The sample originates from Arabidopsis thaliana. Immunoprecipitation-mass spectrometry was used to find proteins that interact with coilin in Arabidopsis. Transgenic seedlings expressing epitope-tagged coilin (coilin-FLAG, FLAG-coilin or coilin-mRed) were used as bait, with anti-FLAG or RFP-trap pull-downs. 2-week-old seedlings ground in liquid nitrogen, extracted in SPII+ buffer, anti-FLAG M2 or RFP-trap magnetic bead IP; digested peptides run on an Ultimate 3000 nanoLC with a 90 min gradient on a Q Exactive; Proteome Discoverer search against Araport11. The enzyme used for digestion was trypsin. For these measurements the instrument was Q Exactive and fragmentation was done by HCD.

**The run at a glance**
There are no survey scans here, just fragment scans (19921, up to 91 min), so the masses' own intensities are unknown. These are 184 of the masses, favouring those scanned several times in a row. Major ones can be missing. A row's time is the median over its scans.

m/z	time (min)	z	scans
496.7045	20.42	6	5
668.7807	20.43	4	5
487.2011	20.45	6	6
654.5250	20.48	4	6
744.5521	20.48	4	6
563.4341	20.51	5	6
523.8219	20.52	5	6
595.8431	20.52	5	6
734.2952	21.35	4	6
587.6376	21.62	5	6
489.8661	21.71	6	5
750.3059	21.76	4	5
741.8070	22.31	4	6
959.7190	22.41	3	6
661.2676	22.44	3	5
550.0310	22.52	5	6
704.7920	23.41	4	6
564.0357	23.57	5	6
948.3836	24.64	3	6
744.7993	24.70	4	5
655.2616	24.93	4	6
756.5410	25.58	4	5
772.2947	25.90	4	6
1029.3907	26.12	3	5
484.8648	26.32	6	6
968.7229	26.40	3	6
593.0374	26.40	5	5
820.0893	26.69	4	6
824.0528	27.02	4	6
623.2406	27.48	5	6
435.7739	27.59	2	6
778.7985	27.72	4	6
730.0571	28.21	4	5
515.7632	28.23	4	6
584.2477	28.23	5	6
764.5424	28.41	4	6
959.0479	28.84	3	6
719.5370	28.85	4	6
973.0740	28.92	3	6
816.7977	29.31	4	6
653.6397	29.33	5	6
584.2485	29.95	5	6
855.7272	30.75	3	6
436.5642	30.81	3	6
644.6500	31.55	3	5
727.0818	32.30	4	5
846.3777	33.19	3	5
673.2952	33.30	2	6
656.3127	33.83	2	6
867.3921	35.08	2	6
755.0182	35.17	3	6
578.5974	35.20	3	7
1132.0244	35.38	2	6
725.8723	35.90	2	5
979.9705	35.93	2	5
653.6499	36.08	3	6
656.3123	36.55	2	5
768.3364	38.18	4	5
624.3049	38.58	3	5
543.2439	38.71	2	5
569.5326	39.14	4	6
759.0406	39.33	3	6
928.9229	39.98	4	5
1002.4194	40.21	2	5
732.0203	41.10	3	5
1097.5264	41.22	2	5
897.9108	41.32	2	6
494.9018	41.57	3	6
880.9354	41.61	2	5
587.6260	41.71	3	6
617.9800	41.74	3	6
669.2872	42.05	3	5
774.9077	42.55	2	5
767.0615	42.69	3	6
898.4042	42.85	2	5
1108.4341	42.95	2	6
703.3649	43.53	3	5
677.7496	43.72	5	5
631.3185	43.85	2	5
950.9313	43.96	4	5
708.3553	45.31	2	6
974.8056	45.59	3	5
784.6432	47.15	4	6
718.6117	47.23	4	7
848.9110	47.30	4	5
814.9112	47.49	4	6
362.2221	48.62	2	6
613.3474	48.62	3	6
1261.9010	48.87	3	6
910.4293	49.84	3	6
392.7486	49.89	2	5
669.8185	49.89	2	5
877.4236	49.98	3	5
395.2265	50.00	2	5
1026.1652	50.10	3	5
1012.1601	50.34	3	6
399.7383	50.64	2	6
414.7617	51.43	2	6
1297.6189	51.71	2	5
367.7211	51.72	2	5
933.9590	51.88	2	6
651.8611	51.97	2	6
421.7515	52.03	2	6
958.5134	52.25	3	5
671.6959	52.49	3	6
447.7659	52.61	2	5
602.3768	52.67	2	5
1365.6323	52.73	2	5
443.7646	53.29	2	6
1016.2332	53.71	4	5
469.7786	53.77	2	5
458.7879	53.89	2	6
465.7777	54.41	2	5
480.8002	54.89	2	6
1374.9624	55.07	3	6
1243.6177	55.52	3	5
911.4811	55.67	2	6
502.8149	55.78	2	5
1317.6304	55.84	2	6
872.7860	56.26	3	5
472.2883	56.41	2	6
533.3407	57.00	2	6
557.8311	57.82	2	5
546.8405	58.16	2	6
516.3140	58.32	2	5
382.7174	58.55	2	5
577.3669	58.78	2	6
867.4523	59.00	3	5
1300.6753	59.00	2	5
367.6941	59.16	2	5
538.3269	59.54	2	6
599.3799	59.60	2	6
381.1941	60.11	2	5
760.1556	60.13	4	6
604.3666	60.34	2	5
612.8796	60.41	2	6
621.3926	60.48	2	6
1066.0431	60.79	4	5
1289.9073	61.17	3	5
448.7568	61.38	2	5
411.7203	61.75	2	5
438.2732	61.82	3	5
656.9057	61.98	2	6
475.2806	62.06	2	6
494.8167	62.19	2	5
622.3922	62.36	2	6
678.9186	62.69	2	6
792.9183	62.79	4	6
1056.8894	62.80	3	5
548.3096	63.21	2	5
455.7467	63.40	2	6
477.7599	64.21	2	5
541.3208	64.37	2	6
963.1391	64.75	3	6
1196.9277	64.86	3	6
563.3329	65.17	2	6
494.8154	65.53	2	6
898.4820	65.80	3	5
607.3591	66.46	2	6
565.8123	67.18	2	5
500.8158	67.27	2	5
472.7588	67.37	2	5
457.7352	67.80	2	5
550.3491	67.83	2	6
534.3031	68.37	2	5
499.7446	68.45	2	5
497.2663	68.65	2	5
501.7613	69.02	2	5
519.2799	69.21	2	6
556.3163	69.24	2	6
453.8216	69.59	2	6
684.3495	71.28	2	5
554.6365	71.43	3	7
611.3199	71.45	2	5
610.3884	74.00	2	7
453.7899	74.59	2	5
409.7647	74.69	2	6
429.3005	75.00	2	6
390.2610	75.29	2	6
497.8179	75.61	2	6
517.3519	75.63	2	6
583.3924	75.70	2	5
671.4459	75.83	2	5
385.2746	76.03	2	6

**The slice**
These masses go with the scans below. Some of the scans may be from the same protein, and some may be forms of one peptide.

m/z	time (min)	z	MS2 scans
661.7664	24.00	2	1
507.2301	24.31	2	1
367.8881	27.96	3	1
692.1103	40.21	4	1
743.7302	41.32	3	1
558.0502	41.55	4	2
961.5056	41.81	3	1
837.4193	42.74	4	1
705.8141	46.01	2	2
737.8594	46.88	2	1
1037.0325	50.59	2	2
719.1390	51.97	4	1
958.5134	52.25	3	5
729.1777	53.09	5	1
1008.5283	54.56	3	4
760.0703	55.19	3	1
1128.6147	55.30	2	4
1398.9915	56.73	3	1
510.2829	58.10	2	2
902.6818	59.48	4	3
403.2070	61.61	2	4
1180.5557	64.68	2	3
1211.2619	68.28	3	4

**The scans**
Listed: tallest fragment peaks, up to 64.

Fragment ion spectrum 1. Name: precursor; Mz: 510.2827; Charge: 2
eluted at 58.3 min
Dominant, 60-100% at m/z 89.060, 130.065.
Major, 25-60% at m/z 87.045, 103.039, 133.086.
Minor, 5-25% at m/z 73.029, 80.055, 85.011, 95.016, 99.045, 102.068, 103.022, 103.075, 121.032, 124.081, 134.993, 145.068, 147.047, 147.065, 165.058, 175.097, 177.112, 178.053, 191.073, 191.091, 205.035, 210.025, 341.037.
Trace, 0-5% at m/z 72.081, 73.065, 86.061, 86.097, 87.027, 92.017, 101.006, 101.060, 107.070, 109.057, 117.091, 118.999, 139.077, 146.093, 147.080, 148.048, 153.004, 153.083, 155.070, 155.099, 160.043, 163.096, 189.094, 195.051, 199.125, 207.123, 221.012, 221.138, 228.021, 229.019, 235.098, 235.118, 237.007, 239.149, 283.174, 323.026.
Candidates, best first: not identified

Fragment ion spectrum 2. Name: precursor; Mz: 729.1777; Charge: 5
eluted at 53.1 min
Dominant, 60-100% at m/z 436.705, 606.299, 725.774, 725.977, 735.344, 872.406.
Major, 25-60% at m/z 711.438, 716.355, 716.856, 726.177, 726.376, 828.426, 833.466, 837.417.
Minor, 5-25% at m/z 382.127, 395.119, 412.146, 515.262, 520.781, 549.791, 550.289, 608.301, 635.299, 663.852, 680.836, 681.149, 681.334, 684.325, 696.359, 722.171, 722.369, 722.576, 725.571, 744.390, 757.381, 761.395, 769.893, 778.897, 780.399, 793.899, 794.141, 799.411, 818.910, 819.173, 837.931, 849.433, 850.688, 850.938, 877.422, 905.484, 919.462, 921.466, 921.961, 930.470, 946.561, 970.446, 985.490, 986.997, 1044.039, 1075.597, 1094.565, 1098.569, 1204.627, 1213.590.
Candidates, best first:
#1 EIKVDEYITHNLTLGEINKAFDLLHEGTC[Carbamidomethyl]LR | probable
From: Alcohol dehydrogenase class-3 (ADH2, Q96533)
Fragment ions: 436.705 y7^2+ | 515.262 internal YITH | 549.791 y9^2+ | 550.289 y9^2+ M+1 | 606.299 y5 | 680.836 y11^2+ | 681.334 y11^2+ M+1 | 696.359 b6-18 | 716.355 y12^2+ | 716.856 y12^2+ M+1 | 725.571 precursor-18^5+ | 725.774 precursor-17^5+ | 725.977 precursor-17^5+ M+1 | 726.177 precursor-17^5+ M+2 | 726.376 precursor-17^5+ M+3 | 735.344 y6 | 761.395 b20^3+ | 769.893 b13-18^2+ | 778.897 b13^2+ | 780.399 y13^2+ | 828.426 y14-18^2+ | 837.417 y14^2+ | 849.433 a7 | 872.406 y7 | 877.422 b7 | 919.462 b16-18^2+ | 985.490 y8 | 986.997 y17^2+ | 1098.569 y9 | 1213.590 y10

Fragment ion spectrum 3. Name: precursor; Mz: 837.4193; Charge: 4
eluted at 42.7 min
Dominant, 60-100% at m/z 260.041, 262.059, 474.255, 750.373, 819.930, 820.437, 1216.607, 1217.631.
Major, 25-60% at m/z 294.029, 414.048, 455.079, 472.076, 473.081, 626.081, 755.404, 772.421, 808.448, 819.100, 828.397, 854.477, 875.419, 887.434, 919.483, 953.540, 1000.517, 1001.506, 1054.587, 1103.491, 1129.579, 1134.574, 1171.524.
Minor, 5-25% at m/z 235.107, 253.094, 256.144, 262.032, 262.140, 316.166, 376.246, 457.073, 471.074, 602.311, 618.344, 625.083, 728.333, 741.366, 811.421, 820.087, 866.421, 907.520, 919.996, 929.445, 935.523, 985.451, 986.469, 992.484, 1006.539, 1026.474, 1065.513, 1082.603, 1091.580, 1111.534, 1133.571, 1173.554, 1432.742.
Candidates, best first:
#1 FSVNGKPIYHFMGTSTFSQYTVVHDVSVAK | probable
From: Alcohol dehydrogenase class-3 (ADH2, Q96533)
Fragment ions: 235.107 b2 | 316.166 b3-18 | 618.344 y6 | 755.404 y7 | 854.477 y8 | 875.419 b16-18^2+ | 935.523 y9-18 | 953.540 y9 | 1006.539 b9 | 1054.587 y10 | 1065.513 b19^2+ | 1432.742 y13

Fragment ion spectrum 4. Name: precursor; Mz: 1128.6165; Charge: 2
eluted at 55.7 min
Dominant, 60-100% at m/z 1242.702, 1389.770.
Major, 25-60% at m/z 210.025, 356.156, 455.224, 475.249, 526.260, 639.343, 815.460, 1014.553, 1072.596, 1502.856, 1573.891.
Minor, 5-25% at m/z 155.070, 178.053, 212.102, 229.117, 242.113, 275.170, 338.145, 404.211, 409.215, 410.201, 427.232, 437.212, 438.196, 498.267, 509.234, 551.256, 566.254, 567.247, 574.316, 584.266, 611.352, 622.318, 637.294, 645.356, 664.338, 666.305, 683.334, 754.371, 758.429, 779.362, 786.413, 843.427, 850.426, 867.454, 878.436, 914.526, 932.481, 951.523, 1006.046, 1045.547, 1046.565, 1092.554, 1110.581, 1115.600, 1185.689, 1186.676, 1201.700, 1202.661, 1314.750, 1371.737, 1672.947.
Candidates, best first:
#1 VEPGSNVAIFGLGTVGLAVAEGAK | secure
From: Alcohol dehydrogenase class-3 (ADH2, Q96533)
Fragment ions: 229.117 b2 | 242.113 internal PGS | 275.170 y3 | 356.156 internal PGSN | 404.211 y4 | 455.224 internal PGSNV | 475.249 y5 | 526.260 internal PGSNVA | 566.254 b6-18 | 574.316 y6 | 584.266 b6 | 645.356 y7 | 666.305 b7-17 | 683.334 b7 | 754.371 b8 | 815.460 y9 | 850.426 b9-17 | 867.454 b9 | 914.526 y10 | 1006.046 y22-17^2+ | 1014.553 y22^2+ | 1072.596 y12 | 1185.689 y13 | 1242.702 y14 | 1389.770 y15 | 1502.856 y16 | 1573.891 y17 | 1672.947 y18

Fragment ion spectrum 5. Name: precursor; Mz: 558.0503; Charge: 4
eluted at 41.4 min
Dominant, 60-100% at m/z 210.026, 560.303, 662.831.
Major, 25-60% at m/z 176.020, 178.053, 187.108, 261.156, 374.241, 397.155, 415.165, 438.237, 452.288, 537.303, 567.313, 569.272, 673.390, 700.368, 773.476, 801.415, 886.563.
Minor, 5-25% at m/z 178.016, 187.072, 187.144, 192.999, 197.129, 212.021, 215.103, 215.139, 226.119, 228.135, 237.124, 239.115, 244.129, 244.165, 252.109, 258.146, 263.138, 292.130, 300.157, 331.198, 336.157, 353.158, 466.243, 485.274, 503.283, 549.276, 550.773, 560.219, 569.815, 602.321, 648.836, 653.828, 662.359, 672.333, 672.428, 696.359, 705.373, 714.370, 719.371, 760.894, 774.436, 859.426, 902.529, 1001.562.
Candidates, best first:
#1 EIKVDEYITHNLTLGEINK | secure
From: Alcohol dehydrogenase class-3 (ADH2, Q96533)
Fragment ions: 215.139 a2 | 244.129 y2-17 | 261.156 y2 | 300.157 internal LGE | 353.158 internal THN | 374.241 y3 | 452.288 b4-18 | 466.243 internal ITHN | 485.274 y4-18 | 503.283 y4 | 560.303 y5 | 567.313 b5-18 | 569.815 y10^2+ | 662.831 b11-18^2+ | 673.390 y6 | 696.359 b6-18 | 714.370 b6 | 719.371 b12-18^2+ | 774.436 y7 | 859.426 b7-18 | 1001.562 y9

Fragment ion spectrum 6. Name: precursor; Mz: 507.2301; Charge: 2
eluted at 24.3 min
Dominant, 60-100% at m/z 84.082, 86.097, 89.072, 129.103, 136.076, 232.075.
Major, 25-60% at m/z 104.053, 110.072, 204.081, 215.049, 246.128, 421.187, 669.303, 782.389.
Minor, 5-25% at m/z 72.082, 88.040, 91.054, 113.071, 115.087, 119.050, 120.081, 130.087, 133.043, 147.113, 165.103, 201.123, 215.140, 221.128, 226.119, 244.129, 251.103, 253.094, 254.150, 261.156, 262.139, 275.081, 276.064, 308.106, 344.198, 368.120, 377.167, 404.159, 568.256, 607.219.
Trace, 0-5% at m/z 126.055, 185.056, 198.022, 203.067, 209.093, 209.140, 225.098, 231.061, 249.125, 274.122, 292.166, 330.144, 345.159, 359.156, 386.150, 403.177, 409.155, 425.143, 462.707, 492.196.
Candidates, best first:
#1 AC[Carbamidomethyl]ITFC[Carbamidomethyl]NK | secure
From: Gibberellin-regulated protein 4 (GASA4, P46690)
Fragment ions: 84.082 imm K-17 | 86.097 imm L/I | 120.081 imm F | 129.103 y1-18 | 130.087 y1-17 | 133.043 imm C(cam) | 147.113 y1 | 204.081 a2 | 232.075 b2 | 244.129 y2-17 | 261.156 y2 | 345.159 b3 | 403.177 y3-18 | 404.159 y3-17 | 409.155 internal TFC[Carbamidomethyl] | 421.187 y3 | 462.707 y7-18^2+ | 568.256 y4 | 669.303 y5 | 782.389 y6

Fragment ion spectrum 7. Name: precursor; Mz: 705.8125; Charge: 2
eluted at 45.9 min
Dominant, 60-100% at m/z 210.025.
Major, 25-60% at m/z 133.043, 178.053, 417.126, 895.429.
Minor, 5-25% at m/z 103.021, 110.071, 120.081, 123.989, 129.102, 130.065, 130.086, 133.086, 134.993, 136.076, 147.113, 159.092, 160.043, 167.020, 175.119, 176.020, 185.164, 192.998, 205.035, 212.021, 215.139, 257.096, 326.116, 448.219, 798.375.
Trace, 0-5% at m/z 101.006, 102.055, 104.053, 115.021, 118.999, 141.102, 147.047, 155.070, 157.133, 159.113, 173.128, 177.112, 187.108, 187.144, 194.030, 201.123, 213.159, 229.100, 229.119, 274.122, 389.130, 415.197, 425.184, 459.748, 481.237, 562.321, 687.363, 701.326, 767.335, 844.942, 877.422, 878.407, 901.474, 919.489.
Candidates, best first:
#1 C[Pyro-carbamidomethyl]LC[Carbamidomethyl]VPPGYYGNK | favoured
From: Gibberellin-regulated protein 4 (GASA4, P46690), if the peptide is right
Fragment ions: 129.102 y1-18 | 130.086 y1-17 | 133.043 imm C(cam) | 136.076 imm Y | 147.113 y1 | 229.100 a2 | 257.096 b2 | 389.130 a3 | 415.197 internal PPGY | 417.126 b3 | 448.219 y8^2+ | 481.237 y4 | 701.326 y6 | 798.375 y7 | 878.407 y8-17 | 895.429 y8

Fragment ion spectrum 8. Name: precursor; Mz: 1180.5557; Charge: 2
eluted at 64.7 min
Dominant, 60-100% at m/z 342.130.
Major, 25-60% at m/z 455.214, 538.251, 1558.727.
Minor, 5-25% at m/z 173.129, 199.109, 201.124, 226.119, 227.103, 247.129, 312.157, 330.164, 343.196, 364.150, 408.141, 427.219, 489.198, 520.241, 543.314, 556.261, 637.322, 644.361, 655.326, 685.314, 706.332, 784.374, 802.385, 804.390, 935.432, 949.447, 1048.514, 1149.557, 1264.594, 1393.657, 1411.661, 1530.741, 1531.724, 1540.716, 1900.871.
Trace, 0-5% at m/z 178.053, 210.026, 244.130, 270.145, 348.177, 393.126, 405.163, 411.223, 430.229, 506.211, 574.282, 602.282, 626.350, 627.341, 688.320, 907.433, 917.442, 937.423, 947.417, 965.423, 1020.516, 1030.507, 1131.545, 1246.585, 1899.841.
Candidates, best first:
#1 DKVSLTC[Carbamidomethyl]MITDFFPEDITVE | secure
Fragment ions: 173.129 internal SL-28 | 201.124 internal SL | 226.119 b2-18 | 227.103 b2-17 | 244.130 b2 | 247.129 y2 | 330.164 y3-18 | 342.130 internal PED | 343.196 b3 | 348.177 y3 | 364.150 internal TDF | 393.126 internal TC[Carbamidomethyl]M | 405.163 internal C[Carbamidomethyl]MI | 430.229 b4 | 455.214 internal PEDI | 489.198 internal FPED | 506.211 internal LTC[Carbamidomethyl]M | 543.314 b5 | 556.261 internal PEDIT | 626.350 b6-18 | 627.341 b6-17 | 644.361 b6 | 655.326 internal PEDITV | 706.332 b12^2+ | 784.374 y7-18 | 802.385 y7 | 804.390 b7 | 907.433 a8 | 935.432 b8 | 949.447 y8 | 1020.516 a9 | 1030.507 b9-18 | 1048.514 b9 | 1131.545 b10-18 | 1149.557 b10 | 1246.585 b11-18 | 1264.594 b11 | 1393.657 b12-18 | 1411.661 b12 | 1530.741 a13 | 1540.716 b13-18 | 1558.727 b13 | 1899.841 b16

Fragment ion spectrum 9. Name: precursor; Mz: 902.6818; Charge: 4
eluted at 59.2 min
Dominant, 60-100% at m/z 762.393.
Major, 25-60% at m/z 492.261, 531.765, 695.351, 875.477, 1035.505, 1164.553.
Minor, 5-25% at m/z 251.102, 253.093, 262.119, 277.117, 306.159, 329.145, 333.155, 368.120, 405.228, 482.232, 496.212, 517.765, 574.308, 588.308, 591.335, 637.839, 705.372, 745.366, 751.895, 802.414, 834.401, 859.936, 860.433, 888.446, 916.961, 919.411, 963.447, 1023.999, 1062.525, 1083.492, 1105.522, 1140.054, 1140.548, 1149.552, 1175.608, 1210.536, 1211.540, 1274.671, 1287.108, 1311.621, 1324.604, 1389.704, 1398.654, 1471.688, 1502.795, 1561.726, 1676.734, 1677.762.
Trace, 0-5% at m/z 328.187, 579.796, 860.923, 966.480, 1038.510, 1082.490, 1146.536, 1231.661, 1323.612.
Candidates, best first:
#1 DHDKPIQEVIVDLTDGGVDYSFEC[Carbamidomethyl]IGNVSVMR | secure
From: Alcohol dehydrogenase class-3 (ADH2, Q96533)
Fragment ions: 251.102 internal YS | 253.093 b2 | 277.117 internal FE | 306.159 y2 | 328.187 internal IVD | 329.145 internal DGGV | 368.120 b3 | 405.228 y3 | 482.232 b8^2+ | 492.261 y4 | 496.212 b4 | 531.765 b9^2+ | 574.308 y5-17 | 579.796 b10-17^2+ | 588.308 b10^2+ | 591.335 y5 | 637.839 b11^2+ | 695.351 b12^2+ | 705.372 y6 | 745.366 y7-17 | 751.895 b13^2+ | 762.393 y7 | 802.414 b14^2+ | 834.401 b7 | 859.936 b15^2+ | 860.433 b15^2+ M+1 | 875.477 y8 | 888.446 b16^2+ | 916.961 b17^2+ | 963.447 b8 | 966.480 b18^2+ | 1023.999 b19^2+ | 1035.505 y9 | 1062.525 b9 | 1105.522 b20^2+ | 1140.054 b21-18^2+ | 1140.548 b21-17^2+ | 1146.536 y10-18 | 1164.553 y10 | 1175.608 b10 | 1274.671 b11 | 1287.108 b23^2+ | 1311.621 y11 | 1389.704 b12 | 1398.654 y12 | 1502.795 b13 | 1561.726 y13 | 1676.734 y14

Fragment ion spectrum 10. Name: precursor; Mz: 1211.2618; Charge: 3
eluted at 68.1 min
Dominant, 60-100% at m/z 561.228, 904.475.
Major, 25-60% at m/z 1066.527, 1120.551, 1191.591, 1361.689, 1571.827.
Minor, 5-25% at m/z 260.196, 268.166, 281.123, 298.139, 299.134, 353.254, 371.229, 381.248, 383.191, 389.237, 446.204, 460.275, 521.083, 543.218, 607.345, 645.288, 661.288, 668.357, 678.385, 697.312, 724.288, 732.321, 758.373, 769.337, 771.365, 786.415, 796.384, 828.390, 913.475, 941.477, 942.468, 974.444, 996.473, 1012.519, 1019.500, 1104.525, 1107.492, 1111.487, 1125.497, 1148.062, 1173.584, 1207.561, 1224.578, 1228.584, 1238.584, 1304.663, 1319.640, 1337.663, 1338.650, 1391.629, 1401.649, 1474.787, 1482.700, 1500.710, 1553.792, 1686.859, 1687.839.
Candidates, best first:
#1 VAGDGPLGEAEDLLYPGGSFDPLGLATDPEAFAELK | secure
From: Chlorophyll a-b binding protein 2, chloroplastic (LHCB1.1, P0CJ48) (or a close relative)
Fragment ions: 260.196 y2 | 268.166 internal GPL | 298.139 internal PEA | 299.134 internal PGGS | 371.229 y3-18 | 381.248 internal PLGL | 383.191 internal DGPL | 389.237 y3 | 446.204 internal PGGSF | 460.275 y4 | 561.228 internal PGGSFD | 607.345 y5 | 645.288 internal PEAFAE | 678.385 y6 | 786.415 y15^2+ | 796.384 b9 | 904.475 y8 | 996.473 b11 | 1019.500 y9 | 1066.527 y21^2+ | 1111.487 b12 | 1120.551 y10 | 1148.062 y22^2+ | 1173.584 y11-18 | 1191.591 y11 | 1224.578 b13 | 1304.663 y12 | 1319.640 b14-18 | 1337.663 b14 | 1361.689 y13 | 1474.787 y14 | 1482.700 b15-18 | 1500.710 b15 | 1571.827 y15 | 1686.859 y16

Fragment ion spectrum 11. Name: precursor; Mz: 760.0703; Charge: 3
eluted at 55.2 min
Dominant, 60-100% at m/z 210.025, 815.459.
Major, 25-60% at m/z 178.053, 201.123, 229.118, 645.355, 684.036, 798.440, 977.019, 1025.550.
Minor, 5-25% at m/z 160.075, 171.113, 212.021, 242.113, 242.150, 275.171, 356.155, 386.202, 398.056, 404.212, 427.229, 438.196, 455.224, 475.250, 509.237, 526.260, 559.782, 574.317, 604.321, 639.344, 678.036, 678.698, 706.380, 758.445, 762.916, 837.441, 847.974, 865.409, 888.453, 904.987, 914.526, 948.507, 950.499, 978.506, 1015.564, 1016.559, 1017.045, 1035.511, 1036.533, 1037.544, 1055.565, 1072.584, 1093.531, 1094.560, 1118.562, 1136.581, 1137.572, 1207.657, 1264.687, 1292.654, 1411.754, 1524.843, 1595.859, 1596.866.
Candidates, best first: no reliable match

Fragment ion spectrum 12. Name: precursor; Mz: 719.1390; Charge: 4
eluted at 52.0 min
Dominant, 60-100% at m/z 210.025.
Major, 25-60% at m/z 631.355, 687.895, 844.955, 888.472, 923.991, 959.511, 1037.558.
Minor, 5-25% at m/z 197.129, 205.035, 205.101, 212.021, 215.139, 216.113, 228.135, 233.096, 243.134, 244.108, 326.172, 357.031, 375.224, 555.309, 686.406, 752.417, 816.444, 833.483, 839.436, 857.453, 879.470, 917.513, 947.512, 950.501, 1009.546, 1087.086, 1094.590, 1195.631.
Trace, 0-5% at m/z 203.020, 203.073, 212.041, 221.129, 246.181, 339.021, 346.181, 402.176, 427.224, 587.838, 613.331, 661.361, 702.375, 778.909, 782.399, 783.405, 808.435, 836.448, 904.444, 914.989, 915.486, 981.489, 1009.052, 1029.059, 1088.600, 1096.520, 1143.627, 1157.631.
Candidates, best first:
#1 GWGTSVIVGVAASGQEISTRPFQLVTGR | secure
From: Alcohol dehydrogenase class-3 (ADH2, Q96533)
Fragment ions: 215.139 internal EI-28 | 216.113 a2 | 228.135 internal GVA | 243.134 internal EI | 244.108 b2 | 402.176 b4 | 587.838 y10^2+ | 631.355 y11^2+ | 687.895 y12^2+ | 752.417 y13^2+ | 816.444 y14^2+ | 836.448 y15-17^2+ | 839.436 b9-18 | 844.955 y15^2+ | 857.453 b9 | 879.470 y16-18^2+ | 888.472 y16^2+ | 914.989 y17-18^2+ | 915.486 y17-17^2+ | 917.513 y8 | 923.991 y17^2+ | 950.501 y18-18^2+ | 959.511 y18^2+ | 1009.052 y19^2+ | 1009.546 b11-18 | 1037.558 y20^2+ | 1087.086 y21^2+ | 1143.627 y22^2+ | 1157.631 y10-17

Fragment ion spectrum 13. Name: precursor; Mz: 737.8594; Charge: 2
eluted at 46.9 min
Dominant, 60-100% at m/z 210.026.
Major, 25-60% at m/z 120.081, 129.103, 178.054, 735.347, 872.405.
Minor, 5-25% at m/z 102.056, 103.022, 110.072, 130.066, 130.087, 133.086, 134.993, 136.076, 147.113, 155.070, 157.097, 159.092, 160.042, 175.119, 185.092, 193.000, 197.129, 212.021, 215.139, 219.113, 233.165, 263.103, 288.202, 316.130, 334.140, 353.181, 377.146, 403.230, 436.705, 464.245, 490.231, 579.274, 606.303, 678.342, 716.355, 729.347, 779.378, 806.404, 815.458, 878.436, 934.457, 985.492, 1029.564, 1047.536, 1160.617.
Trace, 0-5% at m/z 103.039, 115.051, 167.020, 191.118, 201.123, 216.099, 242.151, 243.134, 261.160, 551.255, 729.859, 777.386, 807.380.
Compared with scan 2, the neutral mass is about 2167.15 Da lighter. The peaks in common include scan 2's y5, y6, y7, y7^2+ and y8.
Candidates, best first:
#1 [Carbamyl]-AFDLLHEGTC[Carbamidomethyl]LR | favoured
From: Alcohol dehydrogenase class-3 (ADH2, Q96533), if the peptide is right
Fragment ions: 102.056 imm E | 110.072 imm H | 115.051 b1 | 120.081 imm F | 175.119 y1 | 288.202 y2 | 377.146 b3 | 436.705 y7^2+ | 490.231 b4 | 606.303 y5 | 729.347 precursor-17^2+ | 735.347 y6 | 872.405 y7 | 985.492 y8

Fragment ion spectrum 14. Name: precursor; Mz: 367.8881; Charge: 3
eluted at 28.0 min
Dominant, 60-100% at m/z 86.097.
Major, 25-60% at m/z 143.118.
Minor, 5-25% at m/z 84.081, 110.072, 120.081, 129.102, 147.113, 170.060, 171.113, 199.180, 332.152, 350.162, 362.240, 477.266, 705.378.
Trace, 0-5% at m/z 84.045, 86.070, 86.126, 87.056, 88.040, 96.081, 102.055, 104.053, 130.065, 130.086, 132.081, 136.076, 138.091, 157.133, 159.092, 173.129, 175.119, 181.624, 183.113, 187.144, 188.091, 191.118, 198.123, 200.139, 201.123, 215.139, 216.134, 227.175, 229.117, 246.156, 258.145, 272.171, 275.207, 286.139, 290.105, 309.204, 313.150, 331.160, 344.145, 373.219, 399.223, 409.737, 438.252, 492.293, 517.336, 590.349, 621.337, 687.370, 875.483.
Candidates, best first:
#1 IIGIDIDSKK | secure
From: Alcohol dehydrogenase class-3 (ADH2, Q96533)
Fragment ions: 84.081 imm K-17 | 86.097 imm L/I | 88.040 imm D | 129.102 y1-18 | 130.086 y1-17 | 143.118 internal IG-28 | 147.113 y1 | 171.113 internal IG | 181.624 y3^2+ | 198.123 internal SK-18 | 199.180 a2 | 201.123 internal ID-28 | 216.134 internal SK | 227.175 b2 | 229.117 internal ID | 275.207 y2 | 286.139 internal GID | 313.150 internal DSK-18 | 331.160 internal DSK | 344.145 internal DID | 362.240 y3 | 399.223 internal IGID | 409.737 y7^2+ | 477.266 y4 | 590.349 y5 | 687.370 y6-18 | 705.378 y6 | 875.483 y8

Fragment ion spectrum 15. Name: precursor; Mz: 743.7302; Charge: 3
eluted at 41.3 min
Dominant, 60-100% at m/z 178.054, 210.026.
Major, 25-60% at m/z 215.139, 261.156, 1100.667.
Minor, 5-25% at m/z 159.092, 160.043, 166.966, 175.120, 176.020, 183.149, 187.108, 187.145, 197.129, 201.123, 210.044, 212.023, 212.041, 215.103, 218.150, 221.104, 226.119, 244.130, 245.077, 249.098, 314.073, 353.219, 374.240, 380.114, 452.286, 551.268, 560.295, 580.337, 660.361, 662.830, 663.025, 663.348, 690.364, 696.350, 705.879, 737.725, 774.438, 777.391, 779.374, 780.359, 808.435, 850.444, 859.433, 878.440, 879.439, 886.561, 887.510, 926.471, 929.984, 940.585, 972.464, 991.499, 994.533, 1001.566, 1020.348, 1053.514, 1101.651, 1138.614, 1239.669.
The same neutral mass as scan 5, in a different charge state and at about the same time. The peaks in common include scan 5's y2, y3, y7 and y9.
Candidates, best first:
#1 EIKVDEYITHNLTLGEINK | secure
From: Alcohol dehydrogenase class-3 (ADH2, Q96533)
Fragment ions: 215.139 a2 | 244.130 y2-17 | 261.156 y2 | 353.219 b3-18 | 374.240 y3 | 452.286 b4-18 | 662.830 b11-18^2+ | 663.025 y17^3+ | 696.350 b6-18 | 737.725 precursor-18^3+ | 774.438 y7 | 859.433 b7-18 | 887.510 y8 | 929.984 y16^2+ | 1001.566 y9 | 1138.614 y10 | 1239.669 y11

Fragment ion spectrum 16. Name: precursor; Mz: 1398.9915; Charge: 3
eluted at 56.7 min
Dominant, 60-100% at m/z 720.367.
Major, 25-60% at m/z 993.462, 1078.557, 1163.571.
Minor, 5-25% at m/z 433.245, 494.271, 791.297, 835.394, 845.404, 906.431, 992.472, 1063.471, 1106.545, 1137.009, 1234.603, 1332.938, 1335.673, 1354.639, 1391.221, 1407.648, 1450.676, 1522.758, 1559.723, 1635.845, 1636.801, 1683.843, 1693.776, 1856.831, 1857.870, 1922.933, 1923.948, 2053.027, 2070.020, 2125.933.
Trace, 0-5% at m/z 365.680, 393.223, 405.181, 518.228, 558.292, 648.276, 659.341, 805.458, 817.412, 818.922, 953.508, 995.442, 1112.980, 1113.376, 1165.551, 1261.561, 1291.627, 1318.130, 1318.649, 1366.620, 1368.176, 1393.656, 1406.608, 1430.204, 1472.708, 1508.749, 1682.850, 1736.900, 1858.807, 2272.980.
Candidates, best first:
#1 VKYLGPFSGEPPSYLTGEFPGDYGWDTAGLSADPETFAR | secure
From: a variant or close relative of Chlorophyll a-b binding protein 2, chloroplastic (LHCB1.1, P0CJ48)
Fragment ions: 393.223 y3 | 494.271 y4 | 518.228 internal PFSGE | 558.292 internal PPSYL | 659.341 internal PPSYLT | 720.367 y6 | 805.458 b7 | 835.394 y7 | 906.431 y8 | 993.462 y9 | 1063.471 y20^2+ | 1078.557 b10 | 1106.545 y10 | 1137.009 y21^2+ | 1163.571 y11 | 1234.603 y12 | 1450.676 y14 | 1522.758 b14 | 1635.845 b15 | 1693.776 y16 | 1736.900 b16 | 1856.831 y17 | 1922.933 b18 | 1923.948 b18 M+1 | 2070.020 b19 | 2125.933 y20

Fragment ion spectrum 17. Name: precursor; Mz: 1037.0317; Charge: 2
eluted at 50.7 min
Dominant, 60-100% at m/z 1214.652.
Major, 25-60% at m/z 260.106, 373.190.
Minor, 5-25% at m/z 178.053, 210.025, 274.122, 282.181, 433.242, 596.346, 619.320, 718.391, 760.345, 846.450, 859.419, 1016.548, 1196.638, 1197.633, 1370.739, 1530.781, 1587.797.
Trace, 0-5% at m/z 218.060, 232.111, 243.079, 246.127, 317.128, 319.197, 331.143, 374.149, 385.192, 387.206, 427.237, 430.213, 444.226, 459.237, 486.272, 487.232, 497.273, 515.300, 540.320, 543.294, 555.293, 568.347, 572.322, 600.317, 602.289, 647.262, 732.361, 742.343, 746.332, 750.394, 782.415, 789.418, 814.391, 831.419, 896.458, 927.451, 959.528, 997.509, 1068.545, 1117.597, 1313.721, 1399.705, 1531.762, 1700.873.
Candidates, best first:
#1 VC[Carbamidomethyl]LLGC[Carbamidomethyl]GVPTGLGAVWNTAK | secure
From: Alcohol dehydrogenase class-3 (ADH2, Q96533)
Fragment ions: 218.060 internal GC[Carbamidomethyl] | 232.111 a2 | 246.127 internal C[Carbamidomethyl]L-28 | 260.106 b2 | 274.122 internal C[Carbamidomethyl]L | 317.128 internal C[Carbamidomethyl]GV | 319.197 y3 | 331.143 internal LGC[Carbamidomethyl] | 373.190 b3 | 374.149 internal GC[Carbamidomethyl]GV | 387.206 internal C[Carbamidomethyl]LL | 433.242 y4 | 444.226 internal C[Carbamidomethyl]LLG | 486.272 b4 | 497.273 internal PTGLGA | 515.300 a5 | 543.294 b5 | 602.289 y5-17 | 619.320 y5 | 718.391 y6 | 742.343 b7-18 | 760.345 b7 | 789.418 y7 | 831.419 a8 | 846.450 y8 | 859.419 b8 | 959.528 y9 | 1016.548 y10 | 1117.597 y11 | 1196.638 y12-18 | 1197.633 y12-17 | 1214.652 y12 | 1313.721 y13 | 1370.739 y14 | 1530.781 y15 | 1587.797 y16 | 1700.873 y17

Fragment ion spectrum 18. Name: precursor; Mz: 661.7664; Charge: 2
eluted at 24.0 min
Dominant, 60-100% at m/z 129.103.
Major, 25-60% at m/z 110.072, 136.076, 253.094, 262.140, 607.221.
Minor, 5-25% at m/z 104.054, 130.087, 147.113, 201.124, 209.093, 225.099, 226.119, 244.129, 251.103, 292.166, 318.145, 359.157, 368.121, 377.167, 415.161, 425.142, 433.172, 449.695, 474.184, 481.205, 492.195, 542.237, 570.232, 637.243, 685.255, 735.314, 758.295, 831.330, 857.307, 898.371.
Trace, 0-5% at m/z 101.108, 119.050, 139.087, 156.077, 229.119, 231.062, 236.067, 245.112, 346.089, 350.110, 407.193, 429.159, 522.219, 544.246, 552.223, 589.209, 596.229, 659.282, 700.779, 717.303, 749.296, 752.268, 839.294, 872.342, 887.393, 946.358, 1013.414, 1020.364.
Candidates, best first:
#1 KEEEEEDGDDK | uncertain
#2 KEEEEEGDDDK | outside chance
The peaks leave doubt about the order of one residue pair.
From: AAA-ATPase At3g28580 (At3g28580, Q9LJJ7), if the peptide is right
Fragment ions, taking the likeliest candidate: 101.108 a1 | 129.103 y1-18 | 130.087 y1-17 | 147.113 y1 | 244.129 y2-18 | 245.112 y2-17 | 262.140 y2 | 359.157 y3-18 | 377.167 y3 | 589.209 y10-17^2+ | 946.358 b8

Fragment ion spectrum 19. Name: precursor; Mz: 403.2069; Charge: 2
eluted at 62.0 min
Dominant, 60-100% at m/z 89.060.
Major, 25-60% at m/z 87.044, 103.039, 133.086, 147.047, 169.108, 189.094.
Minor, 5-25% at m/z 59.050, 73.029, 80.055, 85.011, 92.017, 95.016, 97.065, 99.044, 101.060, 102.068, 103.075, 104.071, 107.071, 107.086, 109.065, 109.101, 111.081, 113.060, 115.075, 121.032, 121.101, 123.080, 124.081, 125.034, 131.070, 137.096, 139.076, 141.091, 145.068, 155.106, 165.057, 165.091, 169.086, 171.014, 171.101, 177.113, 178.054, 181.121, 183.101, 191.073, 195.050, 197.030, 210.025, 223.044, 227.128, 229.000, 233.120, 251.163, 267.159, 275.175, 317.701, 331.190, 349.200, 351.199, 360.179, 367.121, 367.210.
Candidates, best first: unidentified

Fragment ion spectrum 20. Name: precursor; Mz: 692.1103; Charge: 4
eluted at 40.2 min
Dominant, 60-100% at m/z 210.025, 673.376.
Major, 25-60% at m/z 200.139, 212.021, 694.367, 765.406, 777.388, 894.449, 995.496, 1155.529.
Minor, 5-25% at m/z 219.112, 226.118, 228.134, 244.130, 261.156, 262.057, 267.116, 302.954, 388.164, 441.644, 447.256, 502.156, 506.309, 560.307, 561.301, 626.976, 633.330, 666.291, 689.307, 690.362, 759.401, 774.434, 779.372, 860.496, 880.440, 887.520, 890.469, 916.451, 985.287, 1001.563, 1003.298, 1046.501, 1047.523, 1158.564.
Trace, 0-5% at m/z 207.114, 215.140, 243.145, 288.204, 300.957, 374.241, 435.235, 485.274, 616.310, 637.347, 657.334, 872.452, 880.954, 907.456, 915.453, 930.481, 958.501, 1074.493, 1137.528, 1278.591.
Compared with scan 5, the neutral mass is about 536.24 Da heavier. Recurring here: scan 5's y2, y3, y5, y6, y7 and y9.
Candidates, best first:
#1 YMNKEIKVDEYITHNLTLGEINK | secure
From: Alcohol dehydrogenase class-3 (ADH2, Q96533)
Fragment ions: 243.145 y2-18 | 244.130 y2-17 | 261.156 y2 | 267.116 a2 | 374.241 y3 | 485.274 y4-18 | 560.307 y5 | 561.301 y10-17^2+ | 626.976 b15^3+ | 666.291 b5 | 673.376 y6 | 774.434 y7 | 779.372 b6 | 880.440 y15^2+ | 887.520 y8 | 907.456 b7 | 1001.563 y9

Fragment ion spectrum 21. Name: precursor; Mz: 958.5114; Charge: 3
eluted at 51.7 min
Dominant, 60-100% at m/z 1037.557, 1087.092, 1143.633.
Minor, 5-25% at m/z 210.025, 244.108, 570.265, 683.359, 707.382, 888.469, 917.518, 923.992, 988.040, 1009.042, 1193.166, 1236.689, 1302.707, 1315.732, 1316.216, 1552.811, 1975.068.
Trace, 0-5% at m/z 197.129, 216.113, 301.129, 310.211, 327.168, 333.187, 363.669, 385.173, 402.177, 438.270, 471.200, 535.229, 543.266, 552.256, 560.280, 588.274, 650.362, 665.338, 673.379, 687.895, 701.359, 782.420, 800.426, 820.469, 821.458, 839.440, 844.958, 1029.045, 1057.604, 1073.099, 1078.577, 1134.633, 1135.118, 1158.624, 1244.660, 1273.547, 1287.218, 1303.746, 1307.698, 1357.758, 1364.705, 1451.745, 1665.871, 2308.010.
The same neutral mass as scan 12, at another charge and at about the same time. Recurring here: that scan's y12^2+, y15^2+, y16^2+, y17^2+, y19^2+, y20^2+, y21^2+ and y22^2+.
Candidates, best first:
#1 GWGTSVIVGVAASGQEISTRPFQLVTGR | secure
From: Alcohol dehydrogenase class-3 (ADH2, Q96533)
Fragment ions: 216.113 a2 | 244.108 b2 | 301.129 b3 | 333.187 y3 | 402.177 b4 | 471.200 b5-18 | 560.280 a6 | 570.265 b6-18 | 588.274 b6 | 683.359 b7-18 | 687.895 y12^2+ | 701.359 b7 | 782.420 b8-18 | 800.426 b8 | 820.469 y7 | 839.440 b9-18 | 844.958 y15^2+ | 888.469 y16^2+ | 917.518 y8 | 923.992 y17^2+ | 1009.042 y19^2+ | 1029.045 y20-17^2+ | 1037.557 y20^2+ | 1078.577 y21-17^2+ | 1087.092 y21^2+ | 1134.633 y22-18^2+ | 1135.118 y22-17^2+ | 1143.633 y22^2+ | 1193.166 y23^2+ | 1236.689 y24^2+ | 1244.660 y11-17 | 1287.218 y25^2+ | 1315.732 y26^2+ | 1357.758 y12-17

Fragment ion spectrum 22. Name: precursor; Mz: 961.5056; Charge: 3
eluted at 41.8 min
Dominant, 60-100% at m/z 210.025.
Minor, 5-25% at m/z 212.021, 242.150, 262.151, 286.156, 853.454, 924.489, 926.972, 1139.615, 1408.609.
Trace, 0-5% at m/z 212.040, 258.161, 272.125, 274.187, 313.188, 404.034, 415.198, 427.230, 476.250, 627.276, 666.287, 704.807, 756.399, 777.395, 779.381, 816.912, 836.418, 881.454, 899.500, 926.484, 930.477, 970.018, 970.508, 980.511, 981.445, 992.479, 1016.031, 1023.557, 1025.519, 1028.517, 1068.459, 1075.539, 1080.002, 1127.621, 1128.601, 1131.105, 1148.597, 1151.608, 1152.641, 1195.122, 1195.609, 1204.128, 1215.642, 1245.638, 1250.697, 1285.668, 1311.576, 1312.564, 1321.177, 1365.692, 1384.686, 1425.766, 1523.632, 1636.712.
Candidates, best first:
#1 AAVAYEPNKPLVIEDVQVAPPQAGEVR, carrying a sodium ion in place of a proton (+21.982 Da) at an undetermined site | probable
From: Alcohol dehydrogenase class-3 (ADH2, Q96533)
Fragment ions: 242.150 b3 | 274.187 y2 | 313.188 b4 | 427.230 y8^2+ | 476.250 b5 | 756.399 y7 | 816.912 b15^2+ | 836.418 y8-17 | 853.454 y8 | 924.489 y9 | 926.484 b9-18 | 930.477 b17^2+ | 970.018 y18^2+ | 1023.557 y10 | 1131.105 y21-17^2+ | 1139.615 y21^2+ | 1151.608 y11 | 1195.122 y22-18^2+ | 1195.609 y22-17^2+ | 1204.128 y22^2+ | 1250.697 y12 | 1285.668 y23^2+ | 1321.177 y24^2+ | 1365.692 y13

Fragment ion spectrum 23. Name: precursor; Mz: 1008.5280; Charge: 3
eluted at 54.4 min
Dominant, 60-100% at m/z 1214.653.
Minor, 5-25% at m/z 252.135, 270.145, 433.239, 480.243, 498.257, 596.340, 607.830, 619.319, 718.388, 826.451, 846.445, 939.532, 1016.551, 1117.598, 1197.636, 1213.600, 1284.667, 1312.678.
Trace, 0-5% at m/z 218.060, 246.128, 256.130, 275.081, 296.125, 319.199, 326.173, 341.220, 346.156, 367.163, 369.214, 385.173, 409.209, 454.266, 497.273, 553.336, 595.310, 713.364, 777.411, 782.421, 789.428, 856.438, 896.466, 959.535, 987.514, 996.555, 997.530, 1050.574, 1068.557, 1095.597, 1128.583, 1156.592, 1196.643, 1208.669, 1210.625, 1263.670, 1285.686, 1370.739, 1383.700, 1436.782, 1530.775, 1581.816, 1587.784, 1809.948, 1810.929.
Against scan 17, the neutral mass is about 950.51 Da heavier. Shared peaks include scan 17's y8, y9, y10, y11, y12, y14, y15 and y16. Moved by the same mass: that scan's b2 to 1210.625 (b11 here), b4 to 1436.782 (b13 here), b8 to 1809.948 (b17 here).
Candidates, best first:
#1 IDPTAPLDKVC[Carbamidomethyl]LLGC[Carbamidomethyl]GVPTGLGAVWNTAK | secure
From: Alcohol dehydrogenase class-3 (ADH2, Q96533)
Fragment ions: 218.060 internal GC[Carbamidomethyl] | 252.135 internal PTA-18 | 256.130 internal PTG | 270.145 internal PTA | 275.081 internal GC[Carbamidomethyl]G | 319.199 y3 | 326.173 b3 | 341.220 internal LGAV | 369.214 internal PTGL | 385.173 internal DPTA | 409.209 b4-18 | 433.239 y4 | 454.266 internal PLDK | 480.243 b5-18 | 497.273 internal PTGLGA | 498.257 b5 | 553.336 internal PLDKV | 595.310 b6 | 607.830 y12^2+ | 619.319 y5 | 713.364 internal PLDKVC[Carbamidomethyl] | 718.388 y6 | 789.428 y7 | 846.445 y8 | 896.466 b17-18^2+ | 959.535 y9 | 987.514 y19^2+ | 1016.551 y10 | 1050.574 b10 | 1117.598 y11 | 1196.643 y12-18 | 1197.636 y12-17 | 1210.625 b11 | 1214.653 y12 | 1263.670 y24^2+ | 1370.739 y14 | 1436.782 b13 | 1530.775 y15 | 1587.784 y16 | 1809.948 b17

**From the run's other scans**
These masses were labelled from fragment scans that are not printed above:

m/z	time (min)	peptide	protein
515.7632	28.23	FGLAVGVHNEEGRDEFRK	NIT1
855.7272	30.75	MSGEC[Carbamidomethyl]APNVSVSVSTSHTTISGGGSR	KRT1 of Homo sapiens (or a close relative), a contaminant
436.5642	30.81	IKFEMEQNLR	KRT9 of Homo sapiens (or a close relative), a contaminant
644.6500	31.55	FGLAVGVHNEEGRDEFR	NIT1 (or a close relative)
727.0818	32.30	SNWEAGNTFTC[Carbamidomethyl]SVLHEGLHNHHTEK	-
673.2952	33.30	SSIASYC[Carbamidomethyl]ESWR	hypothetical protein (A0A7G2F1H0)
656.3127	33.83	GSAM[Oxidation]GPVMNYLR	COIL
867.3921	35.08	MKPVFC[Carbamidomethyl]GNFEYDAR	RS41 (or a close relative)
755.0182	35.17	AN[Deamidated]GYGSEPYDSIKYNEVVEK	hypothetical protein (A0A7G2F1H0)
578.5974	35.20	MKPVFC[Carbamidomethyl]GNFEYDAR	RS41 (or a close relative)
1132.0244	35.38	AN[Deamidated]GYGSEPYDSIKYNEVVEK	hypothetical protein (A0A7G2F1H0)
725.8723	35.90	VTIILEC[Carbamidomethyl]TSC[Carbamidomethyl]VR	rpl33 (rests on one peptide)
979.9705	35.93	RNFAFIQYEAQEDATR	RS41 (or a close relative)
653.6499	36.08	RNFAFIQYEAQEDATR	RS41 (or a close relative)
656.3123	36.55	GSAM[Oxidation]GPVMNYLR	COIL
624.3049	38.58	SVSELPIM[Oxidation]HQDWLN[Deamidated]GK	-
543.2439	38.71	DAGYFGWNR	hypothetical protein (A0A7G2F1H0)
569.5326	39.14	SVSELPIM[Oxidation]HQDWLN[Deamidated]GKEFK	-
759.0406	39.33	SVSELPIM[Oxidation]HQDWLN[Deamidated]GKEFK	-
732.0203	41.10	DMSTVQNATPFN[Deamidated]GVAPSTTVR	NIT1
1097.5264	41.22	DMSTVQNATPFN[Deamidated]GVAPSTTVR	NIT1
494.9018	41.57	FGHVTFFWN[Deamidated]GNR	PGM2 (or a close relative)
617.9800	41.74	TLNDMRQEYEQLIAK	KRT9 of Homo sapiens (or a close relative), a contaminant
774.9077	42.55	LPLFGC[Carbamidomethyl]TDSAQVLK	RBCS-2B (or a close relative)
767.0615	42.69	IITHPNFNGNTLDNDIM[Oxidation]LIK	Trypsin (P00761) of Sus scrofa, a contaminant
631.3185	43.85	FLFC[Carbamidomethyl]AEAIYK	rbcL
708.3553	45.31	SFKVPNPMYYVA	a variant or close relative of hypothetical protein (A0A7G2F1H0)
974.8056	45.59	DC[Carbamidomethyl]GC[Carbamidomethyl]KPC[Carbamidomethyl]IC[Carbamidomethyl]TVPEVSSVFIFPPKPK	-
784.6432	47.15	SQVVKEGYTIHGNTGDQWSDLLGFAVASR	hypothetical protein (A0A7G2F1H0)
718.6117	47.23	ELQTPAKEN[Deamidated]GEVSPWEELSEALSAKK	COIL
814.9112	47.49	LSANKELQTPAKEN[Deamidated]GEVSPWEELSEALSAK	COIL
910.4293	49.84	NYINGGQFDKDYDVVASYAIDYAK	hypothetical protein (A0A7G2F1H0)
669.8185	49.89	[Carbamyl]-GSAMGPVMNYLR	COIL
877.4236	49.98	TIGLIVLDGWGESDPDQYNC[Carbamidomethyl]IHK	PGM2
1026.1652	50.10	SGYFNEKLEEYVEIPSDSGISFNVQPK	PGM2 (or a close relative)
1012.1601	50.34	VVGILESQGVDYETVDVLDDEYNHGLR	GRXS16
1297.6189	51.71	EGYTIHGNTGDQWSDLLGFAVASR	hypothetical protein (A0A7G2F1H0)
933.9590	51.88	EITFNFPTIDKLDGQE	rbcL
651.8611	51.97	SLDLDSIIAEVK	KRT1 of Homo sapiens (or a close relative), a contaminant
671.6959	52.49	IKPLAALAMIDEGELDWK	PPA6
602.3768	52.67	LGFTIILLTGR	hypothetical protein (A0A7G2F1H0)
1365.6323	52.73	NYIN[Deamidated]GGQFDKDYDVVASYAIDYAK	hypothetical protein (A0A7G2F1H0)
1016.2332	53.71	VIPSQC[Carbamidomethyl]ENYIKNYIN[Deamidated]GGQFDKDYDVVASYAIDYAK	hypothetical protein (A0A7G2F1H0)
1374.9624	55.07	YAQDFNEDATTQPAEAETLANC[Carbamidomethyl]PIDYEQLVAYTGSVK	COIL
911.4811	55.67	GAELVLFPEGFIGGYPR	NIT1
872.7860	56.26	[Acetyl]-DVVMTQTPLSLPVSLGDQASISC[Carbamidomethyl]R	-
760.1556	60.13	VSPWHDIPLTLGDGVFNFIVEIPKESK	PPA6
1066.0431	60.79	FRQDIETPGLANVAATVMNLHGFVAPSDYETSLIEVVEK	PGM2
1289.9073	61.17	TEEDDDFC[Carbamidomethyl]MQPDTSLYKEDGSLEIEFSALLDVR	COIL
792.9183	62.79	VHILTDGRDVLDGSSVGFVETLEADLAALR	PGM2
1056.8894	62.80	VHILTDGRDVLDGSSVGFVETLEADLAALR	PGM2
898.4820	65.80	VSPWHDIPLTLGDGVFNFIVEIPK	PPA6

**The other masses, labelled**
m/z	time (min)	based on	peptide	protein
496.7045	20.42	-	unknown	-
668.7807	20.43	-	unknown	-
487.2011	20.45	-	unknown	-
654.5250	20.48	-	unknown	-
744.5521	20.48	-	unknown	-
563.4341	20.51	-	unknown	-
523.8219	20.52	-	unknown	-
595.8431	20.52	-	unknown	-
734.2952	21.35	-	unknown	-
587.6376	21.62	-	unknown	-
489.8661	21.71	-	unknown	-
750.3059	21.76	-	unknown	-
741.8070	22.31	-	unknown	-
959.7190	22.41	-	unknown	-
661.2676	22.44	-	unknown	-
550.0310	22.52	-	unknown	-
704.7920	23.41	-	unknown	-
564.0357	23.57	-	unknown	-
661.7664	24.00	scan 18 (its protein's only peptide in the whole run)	KEEEEEDGDDK (only a guess)	At3g28580, if the peptide is right (rests on one peptide)
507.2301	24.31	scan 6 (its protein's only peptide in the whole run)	AC[Carbamidomethyl]ITFC[Carbamidomethyl]NK	GASA4 (rests on one peptide)
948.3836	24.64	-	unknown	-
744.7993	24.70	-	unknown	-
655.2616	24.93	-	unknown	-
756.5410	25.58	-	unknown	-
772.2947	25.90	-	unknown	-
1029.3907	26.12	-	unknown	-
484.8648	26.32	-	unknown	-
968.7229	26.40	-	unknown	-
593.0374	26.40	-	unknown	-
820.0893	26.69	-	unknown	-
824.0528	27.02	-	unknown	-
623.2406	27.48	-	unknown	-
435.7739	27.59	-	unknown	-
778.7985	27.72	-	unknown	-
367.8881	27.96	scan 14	IIGIDIDSKK	ADH2
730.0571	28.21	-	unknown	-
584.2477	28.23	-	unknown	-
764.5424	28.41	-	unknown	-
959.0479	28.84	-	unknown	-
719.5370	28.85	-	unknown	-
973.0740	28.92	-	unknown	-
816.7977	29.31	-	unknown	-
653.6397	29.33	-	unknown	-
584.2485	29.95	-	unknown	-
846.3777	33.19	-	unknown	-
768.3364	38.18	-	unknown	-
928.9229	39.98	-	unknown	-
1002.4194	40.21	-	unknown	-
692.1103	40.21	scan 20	YMNKEIKVDEYITHNLTLGEINK	ADH2
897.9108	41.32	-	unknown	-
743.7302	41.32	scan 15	EIKVDEYITHNLTLGEINK	ADH2
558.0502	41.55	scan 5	EIKVDEYITHNLTLGEINK	ADH2
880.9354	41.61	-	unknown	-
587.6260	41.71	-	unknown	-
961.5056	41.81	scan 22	AAVAYEPNKPLVIEDVQVAPPQAGEVR and a sodium ion in place of a proton (+21.982 Da), position not fixed by the fragments	ADH2
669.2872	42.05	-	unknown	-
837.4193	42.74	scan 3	FSVNGKPIYHFMGTSTFSQYTVVHDVSVAK	ADH2
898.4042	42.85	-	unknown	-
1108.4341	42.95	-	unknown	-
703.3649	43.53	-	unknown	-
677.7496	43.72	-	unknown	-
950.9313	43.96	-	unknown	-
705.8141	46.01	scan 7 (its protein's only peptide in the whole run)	C[Pyro-carbamidomethyl]LC[Carbamidomethyl]VPPGYYGNK (uncertain)	GASA4, if the peptide is right (rests on one peptide)
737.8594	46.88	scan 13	[Carbamyl]-AFDLLHEGTC[Carbamidomethyl]LR (uncertain)	ADH2, if the peptide is right
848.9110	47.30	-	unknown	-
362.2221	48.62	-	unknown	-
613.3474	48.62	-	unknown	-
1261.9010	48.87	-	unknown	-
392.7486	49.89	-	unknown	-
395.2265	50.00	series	likely an ethoxylated polymer, one of a series 44.026 Da apart in neutral mass	-
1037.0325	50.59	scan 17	VC[Carbamidomethyl]LLGC[Carbamidomethyl]GVPTGLGAVWNTAK	ADH2
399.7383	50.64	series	likely an ethoxylated polymer, one of a series 44.026 Da apart in neutral mass	-
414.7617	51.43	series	likely an ethoxylated polymer, one of a series 44.026 Da apart in neutral mass	-
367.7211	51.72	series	likely an ethoxylated polymer, one of a series 44.026 Da apart in neutral mass	-
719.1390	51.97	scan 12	GWGTSVIVGVAASGQEISTRPFQLVTGR	ADH2
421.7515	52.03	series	likely an ethoxylated polymer, one of a series 44.026 Da apart in neutral mass	-
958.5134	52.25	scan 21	GWGTSVIVGVAASGQEISTRPFQLVTGR	ADH2
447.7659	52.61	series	likely an ethoxylated polymer, one of a series 44.026 Da apart in neutral mass	-
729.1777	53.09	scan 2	EIKVDEYITHNLTLGEINKAFDLLHEGTC[Carbamidomethyl]LR	ADH2
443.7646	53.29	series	likely an ethoxylated polymer, one of a series 44.026 Da apart in neutral mass	-
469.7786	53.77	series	likely an ethoxylated polymer, one of a series 44.026 Da apart in neutral mass	-
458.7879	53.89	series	likely an ethoxylated polymer, one of a series 44.026 Da apart in neutral mass	-
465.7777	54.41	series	likely an ethoxylated polymer, one of a series 44.026 Da apart in neutral mass	-
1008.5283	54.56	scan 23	IDPTAPLDKVC[Carbamidomethyl]LLGC[Carbamidomethyl]GVPTGLGAVWNTAK	ADH2
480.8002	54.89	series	likely an ethoxylated polymer, one of a series 44.026 Da apart in neutral mass	-
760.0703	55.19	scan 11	unknown	-
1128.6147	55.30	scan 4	VEPGSNVAIFGLGTVGLAVAEGAK	ADH2
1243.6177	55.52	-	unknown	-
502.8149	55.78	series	likely an ethoxylated polymer, one of a series 44.026 Da apart in neutral mass	-
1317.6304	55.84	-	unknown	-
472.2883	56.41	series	likely an ethoxylated polymer, one of a series 44.026 Da apart in neutral mass	-
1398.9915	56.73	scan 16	VKYLGPFSGEPPSYLTGEFPGDYGWDTAGLSADPETFAR	a variant or close relative of LHCB1.1
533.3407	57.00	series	likely an ethoxylated polymer, one of a series 44.026 Da apart in neutral mass	-
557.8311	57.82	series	likely an ethoxylated polymer, one of a series 44.026 Da apart in neutral mass	-
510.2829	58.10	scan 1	unknown	-
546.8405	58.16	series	likely an ethoxylated polymer, one of a series 44.026 Da apart in neutral mass	-
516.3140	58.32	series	likely an ethoxylated polymer, one of a series 44.026 Da apart in neutral mass	-
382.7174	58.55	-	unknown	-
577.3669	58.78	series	likely an ethoxylated polymer, one of a series 44.026 Da apart in neutral mass	-
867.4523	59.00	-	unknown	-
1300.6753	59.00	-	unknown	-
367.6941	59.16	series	likely an ethoxylated polymer, one of a series 44.026 Da apart in neutral mass	-
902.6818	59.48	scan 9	DHDKPIQEVIVDLTDGGVDYSFEC[Carbamidomethyl]IGNVSVMR	ADH2
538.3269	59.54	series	likely an ethoxylated polymer, one of a series 44.026 Da apart in neutral mass	-
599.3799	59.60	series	likely an ethoxylated polymer, one of a series 44.026 Da apart in neutral mass	-
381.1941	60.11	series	likely an ethoxylated polymer, one of a series 44.026 Da apart in neutral mass	-
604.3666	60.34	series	likely an ethoxylated polymer, one of a series 44.026 Da apart in neutral mass	-
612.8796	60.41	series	likely an ethoxylated polymer, one of a series 44.026 Da apart in neutral mass	-
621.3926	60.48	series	likely an ethoxylated polymer, one of a series 44.026 Da apart in neutral mass	-
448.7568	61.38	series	likely an ethoxylated polymer, one of a series 44.026 Da apart in neutral mass	-
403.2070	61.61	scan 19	unknown	-
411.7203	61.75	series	likely an ethoxylated polymer, one of a series 44.026 Da apart in neutral mass	-
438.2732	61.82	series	likely an ethoxylated polymer, one of a series 44.026 Da apart in neutral mass	-
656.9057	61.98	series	likely an ethoxylated polymer, one of a series 44.026 Da apart in neutral mass	-
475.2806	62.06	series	likely an ethoxylated polymer, one of a series 44.026 Da apart in neutral mass	-
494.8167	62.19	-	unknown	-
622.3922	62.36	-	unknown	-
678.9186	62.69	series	likely an ethoxylated polymer, one of a series 44.026 Da apart in neutral mass	-
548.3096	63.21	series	likely an ethoxylated polymer, one of a series 44.026 Da apart in neutral mass	-
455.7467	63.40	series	likely an ethoxylated polymer, one of a series 44.026 Da apart in neutral mass	-
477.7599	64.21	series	likely an ethoxylated polymer, one of a series 44.026 Da apart in neutral mass	-
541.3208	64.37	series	likely an ethoxylated polymer, one of a series 44.026 Da apart in neutral mass	-
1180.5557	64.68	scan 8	DKVSLTC[Carbamidomethyl]MITDFFPEDITVE	-
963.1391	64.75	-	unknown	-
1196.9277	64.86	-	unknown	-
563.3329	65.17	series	likely an ethoxylated polymer, one of a series 44.026 Da apart in neutral mass	-
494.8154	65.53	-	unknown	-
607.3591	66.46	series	likely an ethoxylated polymer, one of a series 44.026 Da apart in neutral mass	-
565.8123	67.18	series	likely an ethoxylated polymer, one of a series 44.026 Da apart in neutral mass	-
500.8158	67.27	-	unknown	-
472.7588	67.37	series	likely an ethoxylated polymer, one of a series 44.026 Da apart in neutral mass	-
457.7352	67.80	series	likely an ethoxylated polymer, one of a series 44.026 Da apart in neutral mass	-
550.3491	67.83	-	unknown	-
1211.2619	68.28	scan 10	VAGDGPLGEAEDLLYPGGSFDPLGLATDPEAFAELK	LHCB1.1 (or a close relative)
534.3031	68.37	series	likely an ethoxylated polymer, one of a series 44.026 Da apart in neutral mass	-
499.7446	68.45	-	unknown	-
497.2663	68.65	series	likely an ethoxylated polymer, one of a series 44.026 Da apart in neutral mass	-
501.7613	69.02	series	likely an ethoxylated polymer, one of a series 44.026 Da apart in neutral mass	-
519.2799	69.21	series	likely an ethoxylated polymer, one of a series 44.026 Da apart in neutral mass	-
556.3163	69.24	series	likely an ethoxylated polymer, one of a series 44.026 Da apart in neutral mass	-
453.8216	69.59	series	likely an ethoxylated polymer, one of a series 44.026 Da apart in neutral mass	-
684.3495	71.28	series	likely an ethoxylated polymer, one of a series 44.026 Da apart in neutral mass	-
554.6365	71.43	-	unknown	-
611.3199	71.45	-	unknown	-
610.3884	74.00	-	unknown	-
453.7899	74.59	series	likely an ethoxylated polymer, one of a series 44.026 Da apart in neutral mass	-
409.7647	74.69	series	likely an ethoxylated polymer, one of a series 44.026 Da apart in neutral mass	-
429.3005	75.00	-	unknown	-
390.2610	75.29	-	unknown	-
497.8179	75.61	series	likely an ethoxylated polymer, one of a series 44.026 Da apart in neutral mass	-
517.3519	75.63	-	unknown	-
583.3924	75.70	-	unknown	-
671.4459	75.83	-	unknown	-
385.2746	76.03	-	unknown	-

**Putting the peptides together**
- Scans 2, 3, 4, 5, 9, 12, 14, 15, 17, 20, 21, 22 and 23: 11 peptides of Alcohol dehydrogenase class-3 (ADH2, Q96533). These scans cover residues 12-38, 133-215, 222-231, 248-279, 288-315 and 338-372 of its 379 residues. Scan 13 may belong here too.
- Scans 10 and 16: 2 peptides of Chlorophyll a-b binding protein 2, chloroplastic (LHCB1.1, P0CJ48) or of its close relatives.